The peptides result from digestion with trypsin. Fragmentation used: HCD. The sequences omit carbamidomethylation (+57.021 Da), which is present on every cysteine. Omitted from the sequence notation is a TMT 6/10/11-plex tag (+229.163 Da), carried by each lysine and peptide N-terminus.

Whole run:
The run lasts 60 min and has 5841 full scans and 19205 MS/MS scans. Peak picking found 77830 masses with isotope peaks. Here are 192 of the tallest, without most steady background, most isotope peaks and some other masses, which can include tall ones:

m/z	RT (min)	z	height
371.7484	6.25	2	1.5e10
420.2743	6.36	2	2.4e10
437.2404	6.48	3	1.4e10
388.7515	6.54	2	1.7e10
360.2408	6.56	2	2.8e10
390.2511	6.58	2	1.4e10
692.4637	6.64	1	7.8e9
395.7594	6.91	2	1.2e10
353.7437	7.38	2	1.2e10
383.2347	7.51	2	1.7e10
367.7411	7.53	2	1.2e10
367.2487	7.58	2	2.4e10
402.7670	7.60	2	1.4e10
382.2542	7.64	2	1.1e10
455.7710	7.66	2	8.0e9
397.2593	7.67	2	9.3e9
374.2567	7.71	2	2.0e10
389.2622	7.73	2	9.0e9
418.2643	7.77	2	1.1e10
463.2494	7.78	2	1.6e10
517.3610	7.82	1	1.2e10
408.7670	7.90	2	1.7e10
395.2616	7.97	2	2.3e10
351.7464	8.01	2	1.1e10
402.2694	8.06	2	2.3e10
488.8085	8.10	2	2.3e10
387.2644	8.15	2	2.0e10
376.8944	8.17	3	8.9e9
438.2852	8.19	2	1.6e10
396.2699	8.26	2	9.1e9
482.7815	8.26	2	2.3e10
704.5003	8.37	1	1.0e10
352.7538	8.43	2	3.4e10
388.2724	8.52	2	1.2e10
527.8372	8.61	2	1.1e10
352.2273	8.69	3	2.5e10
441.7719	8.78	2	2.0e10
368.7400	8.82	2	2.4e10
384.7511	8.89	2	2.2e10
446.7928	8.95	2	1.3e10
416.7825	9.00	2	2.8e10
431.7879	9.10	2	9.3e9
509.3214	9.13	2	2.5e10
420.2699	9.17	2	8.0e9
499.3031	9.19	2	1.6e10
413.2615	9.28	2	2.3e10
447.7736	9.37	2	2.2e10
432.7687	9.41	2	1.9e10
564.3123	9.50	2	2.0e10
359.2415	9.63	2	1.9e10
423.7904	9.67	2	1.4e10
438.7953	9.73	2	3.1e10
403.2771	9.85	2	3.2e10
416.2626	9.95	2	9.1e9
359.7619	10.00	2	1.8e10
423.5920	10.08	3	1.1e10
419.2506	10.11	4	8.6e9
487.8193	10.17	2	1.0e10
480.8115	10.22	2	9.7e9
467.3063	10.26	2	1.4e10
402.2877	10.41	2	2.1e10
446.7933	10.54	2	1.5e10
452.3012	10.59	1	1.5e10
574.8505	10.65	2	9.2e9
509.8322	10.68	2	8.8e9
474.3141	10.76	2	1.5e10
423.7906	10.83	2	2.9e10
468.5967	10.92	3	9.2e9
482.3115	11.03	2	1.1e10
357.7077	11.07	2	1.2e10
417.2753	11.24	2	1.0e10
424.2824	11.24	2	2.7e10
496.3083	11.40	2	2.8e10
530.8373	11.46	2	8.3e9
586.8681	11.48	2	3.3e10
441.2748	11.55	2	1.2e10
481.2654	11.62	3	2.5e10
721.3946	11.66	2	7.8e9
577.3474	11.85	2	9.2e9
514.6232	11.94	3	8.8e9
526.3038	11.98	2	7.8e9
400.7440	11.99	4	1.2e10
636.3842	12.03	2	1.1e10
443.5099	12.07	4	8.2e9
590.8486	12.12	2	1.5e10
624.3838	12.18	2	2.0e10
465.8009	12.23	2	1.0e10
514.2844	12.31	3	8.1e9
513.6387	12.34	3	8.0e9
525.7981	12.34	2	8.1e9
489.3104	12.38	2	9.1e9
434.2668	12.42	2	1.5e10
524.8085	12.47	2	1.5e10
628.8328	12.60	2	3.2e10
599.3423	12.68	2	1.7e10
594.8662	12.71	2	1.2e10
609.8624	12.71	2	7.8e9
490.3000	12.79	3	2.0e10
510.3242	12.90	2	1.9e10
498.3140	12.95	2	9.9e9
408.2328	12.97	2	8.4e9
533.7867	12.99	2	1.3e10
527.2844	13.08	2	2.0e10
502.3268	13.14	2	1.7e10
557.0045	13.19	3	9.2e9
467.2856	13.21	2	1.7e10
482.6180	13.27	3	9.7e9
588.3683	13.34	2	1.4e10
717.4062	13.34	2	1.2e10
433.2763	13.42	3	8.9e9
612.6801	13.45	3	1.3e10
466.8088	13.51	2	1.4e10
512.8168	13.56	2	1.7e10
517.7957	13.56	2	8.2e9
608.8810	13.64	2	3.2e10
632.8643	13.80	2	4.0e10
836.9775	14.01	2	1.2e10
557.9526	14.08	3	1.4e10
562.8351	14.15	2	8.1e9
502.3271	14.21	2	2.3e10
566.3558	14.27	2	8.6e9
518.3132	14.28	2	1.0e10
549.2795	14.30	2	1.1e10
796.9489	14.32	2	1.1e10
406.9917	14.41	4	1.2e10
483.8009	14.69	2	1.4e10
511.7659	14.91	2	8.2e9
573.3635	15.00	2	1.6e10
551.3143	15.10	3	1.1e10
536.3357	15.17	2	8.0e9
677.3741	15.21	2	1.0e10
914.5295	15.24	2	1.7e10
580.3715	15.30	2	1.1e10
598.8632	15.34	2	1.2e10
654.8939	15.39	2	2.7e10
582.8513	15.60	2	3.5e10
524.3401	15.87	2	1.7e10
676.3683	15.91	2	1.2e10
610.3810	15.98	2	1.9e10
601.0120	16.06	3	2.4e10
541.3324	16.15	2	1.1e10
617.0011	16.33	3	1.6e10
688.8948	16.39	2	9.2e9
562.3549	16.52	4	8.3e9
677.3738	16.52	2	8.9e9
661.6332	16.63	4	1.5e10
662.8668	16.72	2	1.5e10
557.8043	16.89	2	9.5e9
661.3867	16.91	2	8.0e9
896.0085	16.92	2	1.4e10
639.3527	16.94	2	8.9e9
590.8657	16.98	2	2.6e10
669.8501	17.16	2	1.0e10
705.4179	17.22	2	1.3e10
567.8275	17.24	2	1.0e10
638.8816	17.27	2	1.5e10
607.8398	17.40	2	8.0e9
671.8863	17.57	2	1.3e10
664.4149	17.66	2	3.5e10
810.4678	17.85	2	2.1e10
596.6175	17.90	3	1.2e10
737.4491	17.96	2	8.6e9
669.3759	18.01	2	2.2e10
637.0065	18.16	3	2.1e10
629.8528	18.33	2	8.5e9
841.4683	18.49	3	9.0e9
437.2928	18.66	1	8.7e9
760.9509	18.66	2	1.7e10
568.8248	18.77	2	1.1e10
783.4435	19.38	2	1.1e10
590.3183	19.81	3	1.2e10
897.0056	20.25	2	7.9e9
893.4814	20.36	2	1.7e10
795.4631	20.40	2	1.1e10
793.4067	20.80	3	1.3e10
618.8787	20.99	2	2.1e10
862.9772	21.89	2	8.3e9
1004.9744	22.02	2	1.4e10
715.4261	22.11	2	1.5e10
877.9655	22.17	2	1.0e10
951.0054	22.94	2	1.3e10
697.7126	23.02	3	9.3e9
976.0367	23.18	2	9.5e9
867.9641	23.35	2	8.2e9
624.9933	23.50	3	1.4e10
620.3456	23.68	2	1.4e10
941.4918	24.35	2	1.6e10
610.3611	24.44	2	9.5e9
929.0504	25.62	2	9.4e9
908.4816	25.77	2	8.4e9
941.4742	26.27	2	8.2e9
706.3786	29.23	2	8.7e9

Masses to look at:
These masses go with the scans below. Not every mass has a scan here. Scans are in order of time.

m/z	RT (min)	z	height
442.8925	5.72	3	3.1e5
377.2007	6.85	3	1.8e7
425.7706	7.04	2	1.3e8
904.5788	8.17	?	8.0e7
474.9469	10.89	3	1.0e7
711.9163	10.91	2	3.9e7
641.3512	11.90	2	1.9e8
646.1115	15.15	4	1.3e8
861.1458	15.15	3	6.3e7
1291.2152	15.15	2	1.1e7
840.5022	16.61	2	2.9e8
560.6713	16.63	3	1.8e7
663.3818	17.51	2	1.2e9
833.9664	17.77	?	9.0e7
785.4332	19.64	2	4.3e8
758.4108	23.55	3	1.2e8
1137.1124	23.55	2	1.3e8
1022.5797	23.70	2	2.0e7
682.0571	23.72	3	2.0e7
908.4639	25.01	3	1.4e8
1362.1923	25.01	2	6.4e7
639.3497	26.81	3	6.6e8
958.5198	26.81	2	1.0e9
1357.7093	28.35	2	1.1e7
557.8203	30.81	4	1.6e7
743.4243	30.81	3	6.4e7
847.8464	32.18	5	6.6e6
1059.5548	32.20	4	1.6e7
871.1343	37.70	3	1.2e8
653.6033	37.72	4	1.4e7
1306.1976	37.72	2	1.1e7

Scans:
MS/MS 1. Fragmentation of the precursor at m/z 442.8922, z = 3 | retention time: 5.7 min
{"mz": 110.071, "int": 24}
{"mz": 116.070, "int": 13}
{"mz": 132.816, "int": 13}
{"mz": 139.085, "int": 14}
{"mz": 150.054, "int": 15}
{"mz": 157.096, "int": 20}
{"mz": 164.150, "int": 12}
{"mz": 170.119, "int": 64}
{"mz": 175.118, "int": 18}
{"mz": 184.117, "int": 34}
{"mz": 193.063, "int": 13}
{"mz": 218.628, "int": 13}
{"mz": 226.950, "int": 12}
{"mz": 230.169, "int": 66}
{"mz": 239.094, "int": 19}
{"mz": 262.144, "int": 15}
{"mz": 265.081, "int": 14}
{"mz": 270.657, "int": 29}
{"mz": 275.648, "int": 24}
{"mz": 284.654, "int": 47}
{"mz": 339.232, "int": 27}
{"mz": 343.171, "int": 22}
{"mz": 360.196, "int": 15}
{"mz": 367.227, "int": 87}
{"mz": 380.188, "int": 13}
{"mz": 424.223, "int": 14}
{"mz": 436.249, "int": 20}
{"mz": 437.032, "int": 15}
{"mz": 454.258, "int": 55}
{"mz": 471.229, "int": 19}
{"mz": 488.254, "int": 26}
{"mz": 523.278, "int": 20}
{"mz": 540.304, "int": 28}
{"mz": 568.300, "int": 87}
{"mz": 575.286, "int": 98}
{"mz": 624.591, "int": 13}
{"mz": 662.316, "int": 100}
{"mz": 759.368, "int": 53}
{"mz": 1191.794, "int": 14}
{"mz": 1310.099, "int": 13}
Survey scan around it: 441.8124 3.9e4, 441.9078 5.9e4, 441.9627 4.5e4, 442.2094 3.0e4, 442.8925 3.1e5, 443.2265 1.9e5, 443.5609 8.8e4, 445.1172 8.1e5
Interpretation: HSNPSSQQGR, probability 0.99
Annotation:
110.071: imm H
175.118: y1
184.117: b1^2
218.628: b2-H2O^2
230.169: tag ion
275.648: b3-H2O^2
284.654: b3^2
339.232: a1
343.171: y3-NH3
360.196: y3
367.227: b1
380.188: y7^2
436.249: b2-H2O
454.258: b2
471.229: y4-NH3
488.254: y4
540.304: a3
568.300: b3
575.286: y5
662.316: y6
759.368: y7

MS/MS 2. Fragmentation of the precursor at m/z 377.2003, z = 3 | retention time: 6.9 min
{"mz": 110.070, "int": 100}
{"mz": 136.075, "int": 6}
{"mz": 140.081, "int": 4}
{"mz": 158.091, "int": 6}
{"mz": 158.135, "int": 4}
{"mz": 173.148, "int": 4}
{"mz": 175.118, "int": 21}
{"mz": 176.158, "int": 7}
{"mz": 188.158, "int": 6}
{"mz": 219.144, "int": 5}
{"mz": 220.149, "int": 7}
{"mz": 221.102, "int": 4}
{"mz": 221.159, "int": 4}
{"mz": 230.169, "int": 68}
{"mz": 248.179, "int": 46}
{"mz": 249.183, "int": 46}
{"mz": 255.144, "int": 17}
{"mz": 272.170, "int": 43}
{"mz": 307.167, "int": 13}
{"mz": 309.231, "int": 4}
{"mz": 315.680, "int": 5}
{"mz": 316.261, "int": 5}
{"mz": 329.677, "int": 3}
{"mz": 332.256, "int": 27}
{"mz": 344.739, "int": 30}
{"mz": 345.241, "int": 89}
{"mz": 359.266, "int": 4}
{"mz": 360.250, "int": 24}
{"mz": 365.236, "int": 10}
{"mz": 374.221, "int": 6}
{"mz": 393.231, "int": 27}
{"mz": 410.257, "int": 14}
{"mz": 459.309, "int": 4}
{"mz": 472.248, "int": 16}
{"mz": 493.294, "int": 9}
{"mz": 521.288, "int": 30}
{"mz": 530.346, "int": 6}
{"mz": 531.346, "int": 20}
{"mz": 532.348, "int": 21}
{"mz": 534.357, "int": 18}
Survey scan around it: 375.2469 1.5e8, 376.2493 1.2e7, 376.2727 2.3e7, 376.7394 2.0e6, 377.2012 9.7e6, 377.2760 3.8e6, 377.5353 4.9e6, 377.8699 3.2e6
Interpretation: YQHAEPR, probability 0.99
Annotation:
110.070: imm H
136.075: imm Y
158.091: y1-NH3
175.118: y1
230.169: tag ion
255.144: y2-NH3
272.170: y2
329.677: b3^2
365.236: a1
393.231: b1
472.248: y4
493.294: a2
521.288: b2

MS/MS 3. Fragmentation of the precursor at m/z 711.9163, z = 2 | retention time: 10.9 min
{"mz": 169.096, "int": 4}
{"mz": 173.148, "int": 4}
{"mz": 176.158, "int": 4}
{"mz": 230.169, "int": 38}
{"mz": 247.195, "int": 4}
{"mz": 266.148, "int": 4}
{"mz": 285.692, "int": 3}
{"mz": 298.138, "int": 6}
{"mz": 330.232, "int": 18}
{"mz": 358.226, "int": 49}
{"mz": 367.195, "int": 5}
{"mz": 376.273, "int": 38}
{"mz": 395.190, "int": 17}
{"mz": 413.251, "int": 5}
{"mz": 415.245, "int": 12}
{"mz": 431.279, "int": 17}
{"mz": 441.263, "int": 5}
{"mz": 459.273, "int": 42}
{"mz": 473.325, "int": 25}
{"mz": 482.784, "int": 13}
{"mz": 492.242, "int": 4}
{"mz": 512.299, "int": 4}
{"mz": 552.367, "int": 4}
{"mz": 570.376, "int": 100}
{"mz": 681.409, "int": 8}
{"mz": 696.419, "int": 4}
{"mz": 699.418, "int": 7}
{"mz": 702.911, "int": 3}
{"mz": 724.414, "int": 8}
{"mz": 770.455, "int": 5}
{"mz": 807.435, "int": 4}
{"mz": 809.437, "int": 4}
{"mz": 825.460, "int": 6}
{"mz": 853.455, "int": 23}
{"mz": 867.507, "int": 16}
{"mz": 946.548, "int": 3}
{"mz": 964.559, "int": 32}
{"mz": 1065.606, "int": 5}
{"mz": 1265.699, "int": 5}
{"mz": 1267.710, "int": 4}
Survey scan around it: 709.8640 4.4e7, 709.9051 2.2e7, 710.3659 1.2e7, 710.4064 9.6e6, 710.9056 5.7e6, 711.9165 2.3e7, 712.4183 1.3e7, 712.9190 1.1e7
Interpretation: QTPPAEPPK, probability 0.99
Annotation:
169.096: internal PA
230.169: tag ion
266.148: internal PPA
298.138: internal PAE
330.232: a1
358.226: b1
367.195: internal TPPA
376.273: y1
395.190: internal PPAE
431.279: a2
441.263: b2-H2O
459.273: b2
473.325: y2
482.784: y7^2
492.242: internal PPAEP
552.367: y3-H2O
570.376: y3
681.409: y4-H2O
696.419: a5
699.418: y4
702.911: prec-H2O^2
724.414: b5
770.455: y5
825.460: a6
853.455: b6
867.507: y6
946.548: y7-H2O
964.559: y7
1065.606: y8

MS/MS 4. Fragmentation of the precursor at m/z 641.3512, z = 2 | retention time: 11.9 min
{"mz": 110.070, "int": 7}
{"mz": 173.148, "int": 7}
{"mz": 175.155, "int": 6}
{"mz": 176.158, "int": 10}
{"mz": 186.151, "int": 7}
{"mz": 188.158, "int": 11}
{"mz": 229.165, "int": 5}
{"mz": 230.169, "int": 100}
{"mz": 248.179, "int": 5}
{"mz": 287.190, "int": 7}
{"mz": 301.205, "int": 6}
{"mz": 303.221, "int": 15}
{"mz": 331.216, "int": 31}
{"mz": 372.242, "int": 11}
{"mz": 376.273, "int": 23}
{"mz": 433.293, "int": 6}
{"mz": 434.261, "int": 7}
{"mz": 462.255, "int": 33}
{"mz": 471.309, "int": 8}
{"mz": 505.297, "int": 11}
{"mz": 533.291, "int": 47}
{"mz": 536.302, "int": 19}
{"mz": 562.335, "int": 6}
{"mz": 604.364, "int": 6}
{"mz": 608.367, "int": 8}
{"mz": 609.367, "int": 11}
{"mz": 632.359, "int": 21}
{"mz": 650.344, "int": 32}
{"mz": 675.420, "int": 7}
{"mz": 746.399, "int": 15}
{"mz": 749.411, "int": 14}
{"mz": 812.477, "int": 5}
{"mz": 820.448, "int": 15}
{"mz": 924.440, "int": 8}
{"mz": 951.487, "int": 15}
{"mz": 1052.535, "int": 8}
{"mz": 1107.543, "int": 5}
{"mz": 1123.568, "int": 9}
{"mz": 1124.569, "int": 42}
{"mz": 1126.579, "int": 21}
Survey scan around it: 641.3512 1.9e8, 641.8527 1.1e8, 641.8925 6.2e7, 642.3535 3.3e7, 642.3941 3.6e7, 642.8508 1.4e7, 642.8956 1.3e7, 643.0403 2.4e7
Interpretation: TMAVNCK, probability 0.99
Annotation:
230.169: tag ion
303.221: a1
331.216: b1
376.273: y1
434.261: a2
462.255: b2
505.297: a3
533.291: b3
536.302: y2
604.364: a4
632.359: b4
650.344: y3
746.399: b5
749.411: y4
820.448: y5
951.487: y6

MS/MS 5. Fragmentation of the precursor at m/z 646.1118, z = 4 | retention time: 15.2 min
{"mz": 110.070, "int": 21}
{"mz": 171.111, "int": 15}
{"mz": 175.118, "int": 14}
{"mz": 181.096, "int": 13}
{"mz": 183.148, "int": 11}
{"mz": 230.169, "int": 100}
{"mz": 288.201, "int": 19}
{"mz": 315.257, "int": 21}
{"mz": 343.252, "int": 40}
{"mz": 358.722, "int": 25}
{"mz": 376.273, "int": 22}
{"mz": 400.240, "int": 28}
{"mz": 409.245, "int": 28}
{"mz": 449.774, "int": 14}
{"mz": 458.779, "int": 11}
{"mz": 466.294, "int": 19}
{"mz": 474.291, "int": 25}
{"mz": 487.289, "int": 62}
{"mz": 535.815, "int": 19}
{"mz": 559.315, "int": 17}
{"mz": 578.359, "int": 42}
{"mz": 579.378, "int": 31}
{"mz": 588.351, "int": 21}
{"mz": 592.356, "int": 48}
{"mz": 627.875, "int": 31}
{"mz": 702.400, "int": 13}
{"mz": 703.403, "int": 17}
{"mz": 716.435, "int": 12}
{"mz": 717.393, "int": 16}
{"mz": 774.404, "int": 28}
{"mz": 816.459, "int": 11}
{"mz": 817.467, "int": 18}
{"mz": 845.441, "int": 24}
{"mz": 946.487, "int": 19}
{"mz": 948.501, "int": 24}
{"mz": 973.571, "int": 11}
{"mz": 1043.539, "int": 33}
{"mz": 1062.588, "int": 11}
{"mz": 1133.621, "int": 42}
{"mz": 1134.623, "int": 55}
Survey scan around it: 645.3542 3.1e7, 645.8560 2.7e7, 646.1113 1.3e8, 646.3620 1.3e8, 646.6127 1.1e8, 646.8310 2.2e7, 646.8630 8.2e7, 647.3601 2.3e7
Interpretation: HVIHTVGPIAVGQPTASQAAELR, probability 0.99
Annotation:
110.070: imm H
171.111: internal AV
175.118: y1
230.169: tag ion
288.201: y2
358.722: b4^2
400.240: b5-H2O^2
409.245: b5^2
449.774: b6-H2O^2
458.779: b6^2
466.294: b2
487.289: b7^2
535.815: b8^2
559.315: y5
579.378: b3
592.356: b9^2
627.875: b10^2
716.435: b4
774.404: y7
845.441: y8
946.487: y9
973.571: b7
1043.539: y10

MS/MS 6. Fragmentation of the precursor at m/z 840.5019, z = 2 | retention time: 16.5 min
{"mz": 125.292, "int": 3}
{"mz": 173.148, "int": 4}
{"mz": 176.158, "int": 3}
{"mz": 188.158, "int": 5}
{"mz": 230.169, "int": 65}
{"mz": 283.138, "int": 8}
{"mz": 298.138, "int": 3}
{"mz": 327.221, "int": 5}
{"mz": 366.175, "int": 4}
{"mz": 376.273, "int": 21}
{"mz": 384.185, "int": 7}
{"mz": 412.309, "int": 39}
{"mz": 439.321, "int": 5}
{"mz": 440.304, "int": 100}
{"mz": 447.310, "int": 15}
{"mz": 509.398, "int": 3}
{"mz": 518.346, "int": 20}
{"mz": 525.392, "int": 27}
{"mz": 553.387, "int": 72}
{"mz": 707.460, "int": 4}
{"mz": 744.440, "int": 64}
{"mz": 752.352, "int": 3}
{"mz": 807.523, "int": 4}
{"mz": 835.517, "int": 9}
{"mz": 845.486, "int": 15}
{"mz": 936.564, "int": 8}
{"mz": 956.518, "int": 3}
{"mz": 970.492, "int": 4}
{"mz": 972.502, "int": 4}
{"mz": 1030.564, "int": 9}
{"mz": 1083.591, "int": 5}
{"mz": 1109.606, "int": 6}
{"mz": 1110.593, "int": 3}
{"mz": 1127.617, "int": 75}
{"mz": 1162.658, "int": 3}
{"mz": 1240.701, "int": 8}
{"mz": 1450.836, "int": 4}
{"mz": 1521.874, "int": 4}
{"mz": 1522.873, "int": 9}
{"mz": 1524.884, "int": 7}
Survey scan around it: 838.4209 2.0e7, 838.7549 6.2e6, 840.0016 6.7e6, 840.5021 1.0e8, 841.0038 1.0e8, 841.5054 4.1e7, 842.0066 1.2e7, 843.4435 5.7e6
Interpretation: PLLPGQTPEAAK, probability 0.99
Annotation:
230.169: tag ion
283.138: internal PGQ
298.138: internal PEA
327.221: b1
376.273: y1
384.185: internal PGQT
412.309: a2
440.304: b2
447.310: y2
518.346: y3
525.392: a3
553.387: b3
707.460: b5
744.440: y5
807.523: a6
835.517: b6
845.486: y6
936.564: b7
956.518: y7-NH3
1030.564: y8
1109.606: y9-H2O
1110.593: y9-NH3
1127.617: y9
1162.658: b9
1240.701: y10

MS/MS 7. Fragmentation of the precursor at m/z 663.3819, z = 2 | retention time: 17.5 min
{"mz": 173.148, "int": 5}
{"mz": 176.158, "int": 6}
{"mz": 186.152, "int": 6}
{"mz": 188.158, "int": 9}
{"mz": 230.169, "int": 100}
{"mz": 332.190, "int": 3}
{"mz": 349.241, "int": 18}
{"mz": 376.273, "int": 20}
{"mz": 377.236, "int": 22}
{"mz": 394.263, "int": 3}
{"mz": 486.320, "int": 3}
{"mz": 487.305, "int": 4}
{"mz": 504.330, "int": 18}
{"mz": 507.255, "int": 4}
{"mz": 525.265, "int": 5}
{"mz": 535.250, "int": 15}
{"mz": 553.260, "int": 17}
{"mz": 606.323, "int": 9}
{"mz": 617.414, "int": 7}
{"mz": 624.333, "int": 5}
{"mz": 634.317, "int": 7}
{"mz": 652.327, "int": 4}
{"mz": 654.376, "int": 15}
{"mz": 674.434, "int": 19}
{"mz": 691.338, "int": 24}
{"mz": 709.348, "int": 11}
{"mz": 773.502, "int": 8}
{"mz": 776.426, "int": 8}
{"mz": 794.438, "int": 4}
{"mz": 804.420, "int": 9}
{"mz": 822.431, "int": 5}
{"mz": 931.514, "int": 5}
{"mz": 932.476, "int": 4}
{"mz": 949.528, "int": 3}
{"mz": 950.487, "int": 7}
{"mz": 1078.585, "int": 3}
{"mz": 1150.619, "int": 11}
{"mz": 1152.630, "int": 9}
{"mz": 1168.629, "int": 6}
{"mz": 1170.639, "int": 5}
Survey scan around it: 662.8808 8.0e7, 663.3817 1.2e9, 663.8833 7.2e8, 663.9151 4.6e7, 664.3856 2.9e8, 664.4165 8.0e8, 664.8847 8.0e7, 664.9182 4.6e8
Interpretation: no confident match

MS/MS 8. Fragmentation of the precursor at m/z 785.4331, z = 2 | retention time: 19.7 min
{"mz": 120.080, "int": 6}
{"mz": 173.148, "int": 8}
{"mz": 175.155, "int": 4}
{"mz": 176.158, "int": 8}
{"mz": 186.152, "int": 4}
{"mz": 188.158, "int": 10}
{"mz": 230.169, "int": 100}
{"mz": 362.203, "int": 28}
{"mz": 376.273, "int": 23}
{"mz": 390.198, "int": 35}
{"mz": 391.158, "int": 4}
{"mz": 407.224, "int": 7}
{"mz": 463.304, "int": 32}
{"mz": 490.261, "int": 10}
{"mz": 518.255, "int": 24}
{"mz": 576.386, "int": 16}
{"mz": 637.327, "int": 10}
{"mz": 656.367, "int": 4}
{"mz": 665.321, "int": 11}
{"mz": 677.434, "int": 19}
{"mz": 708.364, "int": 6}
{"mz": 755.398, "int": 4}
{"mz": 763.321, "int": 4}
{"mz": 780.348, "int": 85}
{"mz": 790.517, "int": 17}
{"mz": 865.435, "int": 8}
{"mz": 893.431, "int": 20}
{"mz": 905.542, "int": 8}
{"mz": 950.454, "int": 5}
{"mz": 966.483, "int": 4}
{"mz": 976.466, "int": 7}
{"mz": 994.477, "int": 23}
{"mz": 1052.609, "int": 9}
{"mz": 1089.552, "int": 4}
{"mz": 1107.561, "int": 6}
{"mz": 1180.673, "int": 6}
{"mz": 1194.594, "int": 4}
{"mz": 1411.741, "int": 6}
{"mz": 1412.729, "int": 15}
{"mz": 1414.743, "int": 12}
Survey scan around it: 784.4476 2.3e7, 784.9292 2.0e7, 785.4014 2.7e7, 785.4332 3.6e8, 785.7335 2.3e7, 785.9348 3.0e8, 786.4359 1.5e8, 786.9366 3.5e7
Interpretation: CQFDLTLSK, probability 0.99
Annotation:
120.080: imm F
230.169: tag ion
362.203: a1
376.273: y1
390.198: b1
391.158: internal QFD
463.304: y2
490.261: a2
518.255: b2
576.386: y3
637.327: a3
665.321: b3
677.434: y4
763.321: b4-NH3
780.348: b4
790.517: y5
865.435: a5
893.431: b5
905.542: y6
966.483: a6
976.466: b6-H2O
994.477: b6
1052.609: y7
1089.552: b7-H2O
1107.561: b7
1180.673: y8
1194.594: b8

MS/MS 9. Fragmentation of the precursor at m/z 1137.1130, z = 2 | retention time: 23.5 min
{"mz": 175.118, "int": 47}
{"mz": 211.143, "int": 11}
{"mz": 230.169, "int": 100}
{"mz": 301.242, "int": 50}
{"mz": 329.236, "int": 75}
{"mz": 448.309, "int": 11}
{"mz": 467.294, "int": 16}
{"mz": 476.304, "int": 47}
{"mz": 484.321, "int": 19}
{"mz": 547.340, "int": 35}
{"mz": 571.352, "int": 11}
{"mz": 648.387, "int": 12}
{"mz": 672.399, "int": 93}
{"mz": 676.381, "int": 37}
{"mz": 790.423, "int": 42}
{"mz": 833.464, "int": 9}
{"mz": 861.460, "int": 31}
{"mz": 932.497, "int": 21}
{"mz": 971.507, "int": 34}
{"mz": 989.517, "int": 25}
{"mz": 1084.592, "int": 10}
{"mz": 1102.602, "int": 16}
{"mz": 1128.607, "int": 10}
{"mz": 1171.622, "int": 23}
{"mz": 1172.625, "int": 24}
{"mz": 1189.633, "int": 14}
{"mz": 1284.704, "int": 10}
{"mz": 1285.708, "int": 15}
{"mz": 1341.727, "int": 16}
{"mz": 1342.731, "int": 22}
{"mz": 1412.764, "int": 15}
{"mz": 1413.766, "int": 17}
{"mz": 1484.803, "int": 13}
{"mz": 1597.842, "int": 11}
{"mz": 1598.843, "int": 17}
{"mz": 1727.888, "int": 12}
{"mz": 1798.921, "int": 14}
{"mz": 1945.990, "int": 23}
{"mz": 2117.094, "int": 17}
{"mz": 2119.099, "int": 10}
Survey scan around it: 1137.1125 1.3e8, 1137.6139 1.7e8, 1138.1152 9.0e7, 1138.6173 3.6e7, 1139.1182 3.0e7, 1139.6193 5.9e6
Interpretation: VFAENAAGLSLPSDTSPLVR, probability 0.99
Annotation:
175.118: y1
211.143: internal LP
230.169: tag ion
301.242: a1
329.236: b1
448.309: a2
467.294: y4-NH3
476.304: b2
484.321: y4
547.340: b3
571.352: y5
648.387: a4
672.399: y6
676.381: b4
790.423: b5
833.464: a6
861.460: b6
932.497: b7
971.507: y9
989.517: b8
1084.592: y10
1102.602: b9
1128.607: prec-NH3^2
1171.622: y11
1172.625: y11 iso1
1189.633: b10
1284.704: y12
1285.708: y12 iso1
1341.727: y13
1342.731: y13 iso1
1412.764: y14
1413.766: y14 iso1
1597.842: y16
1598.843: y16 iso1

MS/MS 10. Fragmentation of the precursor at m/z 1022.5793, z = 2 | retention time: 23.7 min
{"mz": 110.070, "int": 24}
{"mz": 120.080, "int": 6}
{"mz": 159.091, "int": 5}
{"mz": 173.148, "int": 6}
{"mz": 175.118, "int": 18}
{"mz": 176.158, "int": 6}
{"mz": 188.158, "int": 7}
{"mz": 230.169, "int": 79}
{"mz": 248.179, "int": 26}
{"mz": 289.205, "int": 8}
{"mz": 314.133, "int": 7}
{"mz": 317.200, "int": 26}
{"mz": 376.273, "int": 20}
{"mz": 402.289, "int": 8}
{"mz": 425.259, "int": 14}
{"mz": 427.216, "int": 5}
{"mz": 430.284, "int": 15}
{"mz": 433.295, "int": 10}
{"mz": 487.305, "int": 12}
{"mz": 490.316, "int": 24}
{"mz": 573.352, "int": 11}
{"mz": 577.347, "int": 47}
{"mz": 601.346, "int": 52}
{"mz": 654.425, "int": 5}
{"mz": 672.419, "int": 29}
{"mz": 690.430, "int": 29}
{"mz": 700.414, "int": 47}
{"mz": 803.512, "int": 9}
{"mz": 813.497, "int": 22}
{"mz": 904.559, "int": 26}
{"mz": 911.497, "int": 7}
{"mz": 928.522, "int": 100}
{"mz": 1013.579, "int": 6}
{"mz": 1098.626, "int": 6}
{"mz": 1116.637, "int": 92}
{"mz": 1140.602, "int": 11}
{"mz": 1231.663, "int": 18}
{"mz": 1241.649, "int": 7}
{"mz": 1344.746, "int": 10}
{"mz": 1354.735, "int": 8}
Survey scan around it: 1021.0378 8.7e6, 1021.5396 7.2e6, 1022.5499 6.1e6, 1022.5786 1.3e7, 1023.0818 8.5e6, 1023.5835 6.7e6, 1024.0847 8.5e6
Interpretation: SLGNVIDPDTIISGGK, probability 0.99
Annotation:
230.169: tag ion
289.205: a1
314.133: internal PDT
317.200: b1
376.273: y1
402.289: a2
427.216: internal PDTI
430.284: b2
433.295: y2
487.305: b3
490.316: y3
573.352: a4
577.347: y4
601.346: b4
672.419: y5-H2O
690.430: y5
700.414: b5
803.512: y6
813.497: b6
904.559: y7
911.497: b7-NH3
928.522: b7
1013.579: prec-H2O^2
1098.626: y9-H2O
1116.637: y9
1140.602: b9
1231.663: y10
1241.649: b10
1344.746: y11
1354.735: b11

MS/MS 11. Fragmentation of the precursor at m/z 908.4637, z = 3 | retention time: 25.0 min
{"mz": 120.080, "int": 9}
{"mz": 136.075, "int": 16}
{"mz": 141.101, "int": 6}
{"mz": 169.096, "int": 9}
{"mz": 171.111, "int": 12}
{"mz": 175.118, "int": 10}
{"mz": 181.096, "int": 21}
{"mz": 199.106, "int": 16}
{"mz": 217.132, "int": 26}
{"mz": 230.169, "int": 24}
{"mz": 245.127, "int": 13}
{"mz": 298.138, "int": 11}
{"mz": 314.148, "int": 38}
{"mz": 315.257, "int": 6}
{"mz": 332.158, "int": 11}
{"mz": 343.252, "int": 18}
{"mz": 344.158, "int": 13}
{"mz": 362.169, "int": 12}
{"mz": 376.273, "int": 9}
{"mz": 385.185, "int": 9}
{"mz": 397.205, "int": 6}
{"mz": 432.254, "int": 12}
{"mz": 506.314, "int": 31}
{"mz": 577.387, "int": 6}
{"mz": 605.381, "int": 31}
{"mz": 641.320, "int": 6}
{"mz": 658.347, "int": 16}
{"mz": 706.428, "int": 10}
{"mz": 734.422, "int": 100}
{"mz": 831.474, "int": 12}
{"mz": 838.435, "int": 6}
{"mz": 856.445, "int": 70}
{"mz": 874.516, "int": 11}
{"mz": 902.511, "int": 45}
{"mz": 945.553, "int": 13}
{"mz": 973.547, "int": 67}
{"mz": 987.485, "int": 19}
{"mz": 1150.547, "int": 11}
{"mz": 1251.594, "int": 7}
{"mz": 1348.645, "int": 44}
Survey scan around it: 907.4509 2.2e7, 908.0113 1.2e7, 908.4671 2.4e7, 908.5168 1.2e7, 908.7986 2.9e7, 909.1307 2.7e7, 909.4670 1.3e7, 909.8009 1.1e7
Interpretation: LYVEPAAPFSAPTYMPTPEAVSR, probability 0.99
Annotation:
120.080: imm F
136.075: imm Y
141.101: internal PA-CO
169.096: internal PA
171.111: internal AV
175.118: y1
181.096: internal PT-H2O
199.106: internal PT
217.132: internal PF-CO
230.169: tag ion
245.127: internal PF
298.138: internal EPA
314.148: internal PFS-H2O
315.257: a1
332.158: internal PFS
343.252: b1
344.158: internal PTY-H2O
362.169: internal PTY
397.205: internal VEPA
432.254: y4
506.314: b2
577.387: a3
605.381: b3
641.320: y6-NH3
658.347: y6
706.428: a4
734.422: b4
831.474: b5
838.435: y8-H2O
856.445: y8
874.516: a6
902.511: b6
945.553: a7
973.547: b7
987.485: y9
1150.547: y10
1251.594: y11
1348.645: y12

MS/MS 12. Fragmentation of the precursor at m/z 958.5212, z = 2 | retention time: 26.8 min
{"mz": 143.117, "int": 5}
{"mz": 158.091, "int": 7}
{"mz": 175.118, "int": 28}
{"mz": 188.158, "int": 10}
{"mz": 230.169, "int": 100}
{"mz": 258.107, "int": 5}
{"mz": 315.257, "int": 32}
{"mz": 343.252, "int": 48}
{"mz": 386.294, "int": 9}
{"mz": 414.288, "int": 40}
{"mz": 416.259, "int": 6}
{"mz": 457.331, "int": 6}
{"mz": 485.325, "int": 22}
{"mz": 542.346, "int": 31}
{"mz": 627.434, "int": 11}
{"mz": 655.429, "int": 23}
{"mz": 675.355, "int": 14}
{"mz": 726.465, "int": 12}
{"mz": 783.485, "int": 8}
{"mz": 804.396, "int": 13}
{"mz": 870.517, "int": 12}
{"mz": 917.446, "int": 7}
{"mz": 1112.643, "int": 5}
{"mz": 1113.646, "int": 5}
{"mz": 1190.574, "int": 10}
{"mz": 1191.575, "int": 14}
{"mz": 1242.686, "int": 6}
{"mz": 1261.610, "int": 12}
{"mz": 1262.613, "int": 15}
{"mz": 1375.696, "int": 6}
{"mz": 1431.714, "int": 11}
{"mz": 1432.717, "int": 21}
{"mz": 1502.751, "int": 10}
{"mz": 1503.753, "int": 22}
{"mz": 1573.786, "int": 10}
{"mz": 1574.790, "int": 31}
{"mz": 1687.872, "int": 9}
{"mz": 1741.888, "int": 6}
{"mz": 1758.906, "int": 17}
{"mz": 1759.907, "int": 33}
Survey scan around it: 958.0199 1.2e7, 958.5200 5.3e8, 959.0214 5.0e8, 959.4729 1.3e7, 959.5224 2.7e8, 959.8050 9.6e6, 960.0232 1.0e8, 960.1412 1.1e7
Interpretation: LAAGLAGSLEEQMAGLR, probability 0.99
Annotation:
158.091: y1-NH3
175.118: y1
230.169: tag ion
258.107: internal EQ
315.257: a1
343.252: b1
386.294: a2
414.288: b2
416.259: y4
457.331: a3
485.325: b3
542.346: b4
627.434: a5
655.429: b5
675.355: y6
726.465: b6
783.485: b7
804.396: y7
870.517: b8
1112.643: b10
1113.646: b10 iso1
1190.574: y11
1191.575: y11 iso1
1261.610: y12
1262.613: y12 iso1
1431.714: y14
1502.751: y15
1573.786: y16

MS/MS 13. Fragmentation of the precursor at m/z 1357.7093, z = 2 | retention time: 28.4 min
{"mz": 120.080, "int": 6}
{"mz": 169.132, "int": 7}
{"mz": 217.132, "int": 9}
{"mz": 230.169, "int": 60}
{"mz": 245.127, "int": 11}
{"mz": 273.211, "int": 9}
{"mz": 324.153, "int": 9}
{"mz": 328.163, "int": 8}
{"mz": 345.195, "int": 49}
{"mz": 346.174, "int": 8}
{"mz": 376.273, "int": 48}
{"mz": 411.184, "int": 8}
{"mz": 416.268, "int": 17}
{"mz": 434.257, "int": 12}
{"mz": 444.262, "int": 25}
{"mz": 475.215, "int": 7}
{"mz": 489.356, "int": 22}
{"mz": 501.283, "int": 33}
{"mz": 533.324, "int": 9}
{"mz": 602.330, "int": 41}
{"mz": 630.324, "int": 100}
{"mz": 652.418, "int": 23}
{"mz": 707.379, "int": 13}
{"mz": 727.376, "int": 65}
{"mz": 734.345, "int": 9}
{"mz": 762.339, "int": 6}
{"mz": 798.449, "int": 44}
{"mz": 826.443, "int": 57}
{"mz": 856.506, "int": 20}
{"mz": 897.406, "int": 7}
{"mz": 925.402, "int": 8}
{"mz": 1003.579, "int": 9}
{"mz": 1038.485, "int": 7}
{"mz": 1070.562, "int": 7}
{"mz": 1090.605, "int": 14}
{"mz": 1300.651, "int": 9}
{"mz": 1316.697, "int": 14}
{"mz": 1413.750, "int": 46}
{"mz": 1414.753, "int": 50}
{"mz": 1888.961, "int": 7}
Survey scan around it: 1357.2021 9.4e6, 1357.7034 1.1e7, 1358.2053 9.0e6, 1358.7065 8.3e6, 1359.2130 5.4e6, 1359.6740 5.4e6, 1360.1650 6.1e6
Interpretation: DVGEPVPFTEPPESFGFYIK picked at isotope +1, probability 0.90
Annotation:
120.080: imm F
217.132: internal PF-CO
230.169: tag ion
245.127: internal PF
324.153: internal EPP
328.163: internal PFT-H2O
345.195: b1
346.174: internal PFT
376.273: y1
411.184: internal PPES
416.268: a2
444.262: b2
475.215: internal PFTE
489.356: y2
501.283: b3
602.330: a4
630.324: b4
652.418: y3
707.379: y10^2
727.376: b5
798.449: a6
826.443: b6
856.506: y5
1003.579: y6
1070.562: b8
1090.605: y7
1300.651: b10
1316.697: y9
1413.750: y10
1414.753: y10 iso1

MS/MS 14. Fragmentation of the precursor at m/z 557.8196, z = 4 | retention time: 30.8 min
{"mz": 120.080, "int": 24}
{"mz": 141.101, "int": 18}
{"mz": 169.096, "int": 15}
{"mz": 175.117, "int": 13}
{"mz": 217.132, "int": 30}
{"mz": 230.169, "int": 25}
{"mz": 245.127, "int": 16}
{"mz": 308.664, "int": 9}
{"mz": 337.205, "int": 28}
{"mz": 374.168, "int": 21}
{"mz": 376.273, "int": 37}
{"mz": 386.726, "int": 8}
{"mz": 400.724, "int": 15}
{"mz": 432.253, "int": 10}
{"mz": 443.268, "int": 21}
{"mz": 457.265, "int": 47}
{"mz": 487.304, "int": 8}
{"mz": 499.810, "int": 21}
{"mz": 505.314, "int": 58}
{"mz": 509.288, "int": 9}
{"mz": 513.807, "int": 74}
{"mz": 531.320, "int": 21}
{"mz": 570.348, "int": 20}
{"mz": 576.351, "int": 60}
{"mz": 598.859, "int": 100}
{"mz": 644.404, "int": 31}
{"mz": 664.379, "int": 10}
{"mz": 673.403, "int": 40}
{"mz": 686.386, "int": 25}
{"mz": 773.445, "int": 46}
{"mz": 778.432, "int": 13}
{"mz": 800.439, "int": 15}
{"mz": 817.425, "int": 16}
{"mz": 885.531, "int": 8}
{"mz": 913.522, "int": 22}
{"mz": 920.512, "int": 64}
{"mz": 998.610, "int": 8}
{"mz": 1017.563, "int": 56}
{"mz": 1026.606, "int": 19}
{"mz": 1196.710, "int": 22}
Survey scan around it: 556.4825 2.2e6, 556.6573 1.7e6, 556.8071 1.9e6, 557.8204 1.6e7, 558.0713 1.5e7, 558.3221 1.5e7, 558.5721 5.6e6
Interpretation: DRDLAILLGMLDPAEK, probability 0.99
Annotation:
141.101: internal PA-CO
169.096: internal PA
230.169: tag ion
308.664: b3^2
337.205: y4^2
376.273: y1
400.724: b5^2
457.265: b6^2
487.304: y2-H2O
505.314: y2
513.807: b7^2
570.348: b8^2
576.351: y3
598.859: b9^2
664.379: b10^2
673.403: y4
778.432: b12^2
800.439: b5
885.531: a6
913.522: b6
998.610: a7
1026.606: b7
1196.710: b9

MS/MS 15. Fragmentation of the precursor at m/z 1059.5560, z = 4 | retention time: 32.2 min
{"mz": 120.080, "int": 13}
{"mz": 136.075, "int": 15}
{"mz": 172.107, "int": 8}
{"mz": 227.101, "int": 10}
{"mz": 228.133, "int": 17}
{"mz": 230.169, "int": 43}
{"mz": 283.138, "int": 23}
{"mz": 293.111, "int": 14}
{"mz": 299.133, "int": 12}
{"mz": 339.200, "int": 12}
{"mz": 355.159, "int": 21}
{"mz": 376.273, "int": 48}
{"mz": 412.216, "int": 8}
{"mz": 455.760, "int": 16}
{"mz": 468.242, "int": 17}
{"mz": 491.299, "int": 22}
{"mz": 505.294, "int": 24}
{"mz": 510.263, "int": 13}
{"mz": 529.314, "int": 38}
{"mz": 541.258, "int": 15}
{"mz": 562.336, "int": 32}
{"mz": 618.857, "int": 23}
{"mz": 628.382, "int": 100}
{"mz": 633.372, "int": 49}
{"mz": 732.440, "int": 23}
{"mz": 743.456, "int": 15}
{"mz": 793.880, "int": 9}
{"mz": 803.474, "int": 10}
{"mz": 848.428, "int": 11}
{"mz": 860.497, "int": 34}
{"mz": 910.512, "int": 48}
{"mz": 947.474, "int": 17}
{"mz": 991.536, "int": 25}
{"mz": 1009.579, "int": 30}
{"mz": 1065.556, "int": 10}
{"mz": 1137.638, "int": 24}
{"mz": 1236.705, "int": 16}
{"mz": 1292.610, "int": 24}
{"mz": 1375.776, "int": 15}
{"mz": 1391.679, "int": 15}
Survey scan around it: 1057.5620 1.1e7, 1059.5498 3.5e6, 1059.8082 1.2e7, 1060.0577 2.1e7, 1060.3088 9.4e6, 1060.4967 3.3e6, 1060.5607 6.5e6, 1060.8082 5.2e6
Interpretation: AIDVPGQVQVYELQPSNLEPEQPLQEIMGAVAADK, probability 0.90
Annotation:
136.075: imm Y
227.101: internal EP
228.133: internal QV
230.169: tag ion
283.138: internal PGQ
293.111: internal YE
299.133: internal PSN
339.200: internal LQP
355.159: internal PEQ
376.273: y1
412.216: internal PSNL
468.242: internal ELQP
491.299: y2
510.263: internal PGQVQ
529.314: b3
541.258: internal PSNLE
562.336: y3
628.382: b4
633.372: y4
732.440: y5
803.474: y6
860.497: y7
910.512: b7
991.536: y8
1009.579: b8
1137.638: b9
1236.705: b10

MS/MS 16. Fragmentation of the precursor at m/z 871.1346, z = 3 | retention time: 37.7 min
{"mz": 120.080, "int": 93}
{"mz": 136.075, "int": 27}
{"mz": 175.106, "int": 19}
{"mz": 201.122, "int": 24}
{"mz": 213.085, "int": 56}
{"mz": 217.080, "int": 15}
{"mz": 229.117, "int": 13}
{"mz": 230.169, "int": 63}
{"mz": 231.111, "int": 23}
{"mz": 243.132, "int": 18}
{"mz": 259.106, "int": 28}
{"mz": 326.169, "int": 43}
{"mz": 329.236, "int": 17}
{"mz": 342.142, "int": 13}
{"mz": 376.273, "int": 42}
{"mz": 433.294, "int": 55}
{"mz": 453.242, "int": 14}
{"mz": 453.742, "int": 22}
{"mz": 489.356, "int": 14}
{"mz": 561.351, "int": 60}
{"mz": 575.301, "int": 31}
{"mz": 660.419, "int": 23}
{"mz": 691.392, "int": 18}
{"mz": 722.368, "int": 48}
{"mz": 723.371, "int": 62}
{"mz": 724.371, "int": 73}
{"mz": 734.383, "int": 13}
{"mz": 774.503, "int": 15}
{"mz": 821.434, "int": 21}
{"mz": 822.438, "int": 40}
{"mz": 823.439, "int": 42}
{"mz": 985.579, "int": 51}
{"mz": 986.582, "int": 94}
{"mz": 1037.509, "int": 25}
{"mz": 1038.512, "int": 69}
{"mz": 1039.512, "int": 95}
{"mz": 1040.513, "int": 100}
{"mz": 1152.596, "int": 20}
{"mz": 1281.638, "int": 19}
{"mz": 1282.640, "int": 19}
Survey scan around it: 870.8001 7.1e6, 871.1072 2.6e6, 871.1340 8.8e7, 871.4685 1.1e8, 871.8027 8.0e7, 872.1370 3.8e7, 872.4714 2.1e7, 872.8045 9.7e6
Interpretation: VMDFVTDLEFTVPDLVQGK, probability 0.99
Annotation:
120.080: imm F
230.169: tag ion
326.169: internal PDL
329.236: b1
376.273: y1
433.294: y2
561.351: y3
575.301: b3
660.419: y4
722.368: b4
821.434: b5
985.579: y7
1037.509: b7

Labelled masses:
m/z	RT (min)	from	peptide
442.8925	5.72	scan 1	HSNPSSQQGR
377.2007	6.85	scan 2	YQHAEPR
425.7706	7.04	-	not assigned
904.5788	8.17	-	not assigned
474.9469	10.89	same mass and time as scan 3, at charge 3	QTPPAEPPK
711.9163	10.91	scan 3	QTPPAEPPK
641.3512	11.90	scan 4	TMAVNCK
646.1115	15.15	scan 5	HVIHTVGPIAVGQPTASQAAELR
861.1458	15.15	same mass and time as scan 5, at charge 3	HVIHTVGPIAVGQPTASQAAELR
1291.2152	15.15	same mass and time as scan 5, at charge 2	HVIHTVGPIAVGQPTASQAAELR
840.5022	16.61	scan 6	PLLPGQTPEAAK
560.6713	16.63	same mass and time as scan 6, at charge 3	PLLPGQTPEAAK
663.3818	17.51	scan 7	not assigned
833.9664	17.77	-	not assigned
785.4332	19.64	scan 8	CQFDLTLSK
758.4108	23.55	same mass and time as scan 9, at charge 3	VFAENAAGLSLPSDTSPLVR
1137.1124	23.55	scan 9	VFAENAAGLSLPSDTSPLVR
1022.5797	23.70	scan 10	SLGNVIDPDTIISGGK
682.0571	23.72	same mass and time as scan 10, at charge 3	SLGNVIDPDTIISGGK
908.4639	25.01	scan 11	LYVEPAAPFSAPTYMPTPEAVSR
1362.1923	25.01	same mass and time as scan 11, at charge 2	LYVEPAAPFSAPTYMPTPEAVSR
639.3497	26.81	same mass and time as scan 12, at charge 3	LAAGLAGSLEEQMAGLR
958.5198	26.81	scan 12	LAAGLAGSLEEQMAGLR
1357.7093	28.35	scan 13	DVGEPVPFTEPPESFGFYIK picked at isotope +1
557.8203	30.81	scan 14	DRDLAILLGMLDPAEK
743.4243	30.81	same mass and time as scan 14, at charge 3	DRDLAILLGMLDPAEK
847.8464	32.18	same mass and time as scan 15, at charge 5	AIDVPGQVQVYELQPSNLEPEQPLQEIMGAVAADK
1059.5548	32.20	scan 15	AIDVPGQVQVYELQPSNLEPEQPLQEIMGAVAADK
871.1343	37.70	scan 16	VMDFVTDLEFTVPDLVQGK
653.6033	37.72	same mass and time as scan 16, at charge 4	VMDFVTDLEFTVPDLVQGK
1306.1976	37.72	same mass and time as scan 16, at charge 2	VMDFVTDLEFTVPDLVQGK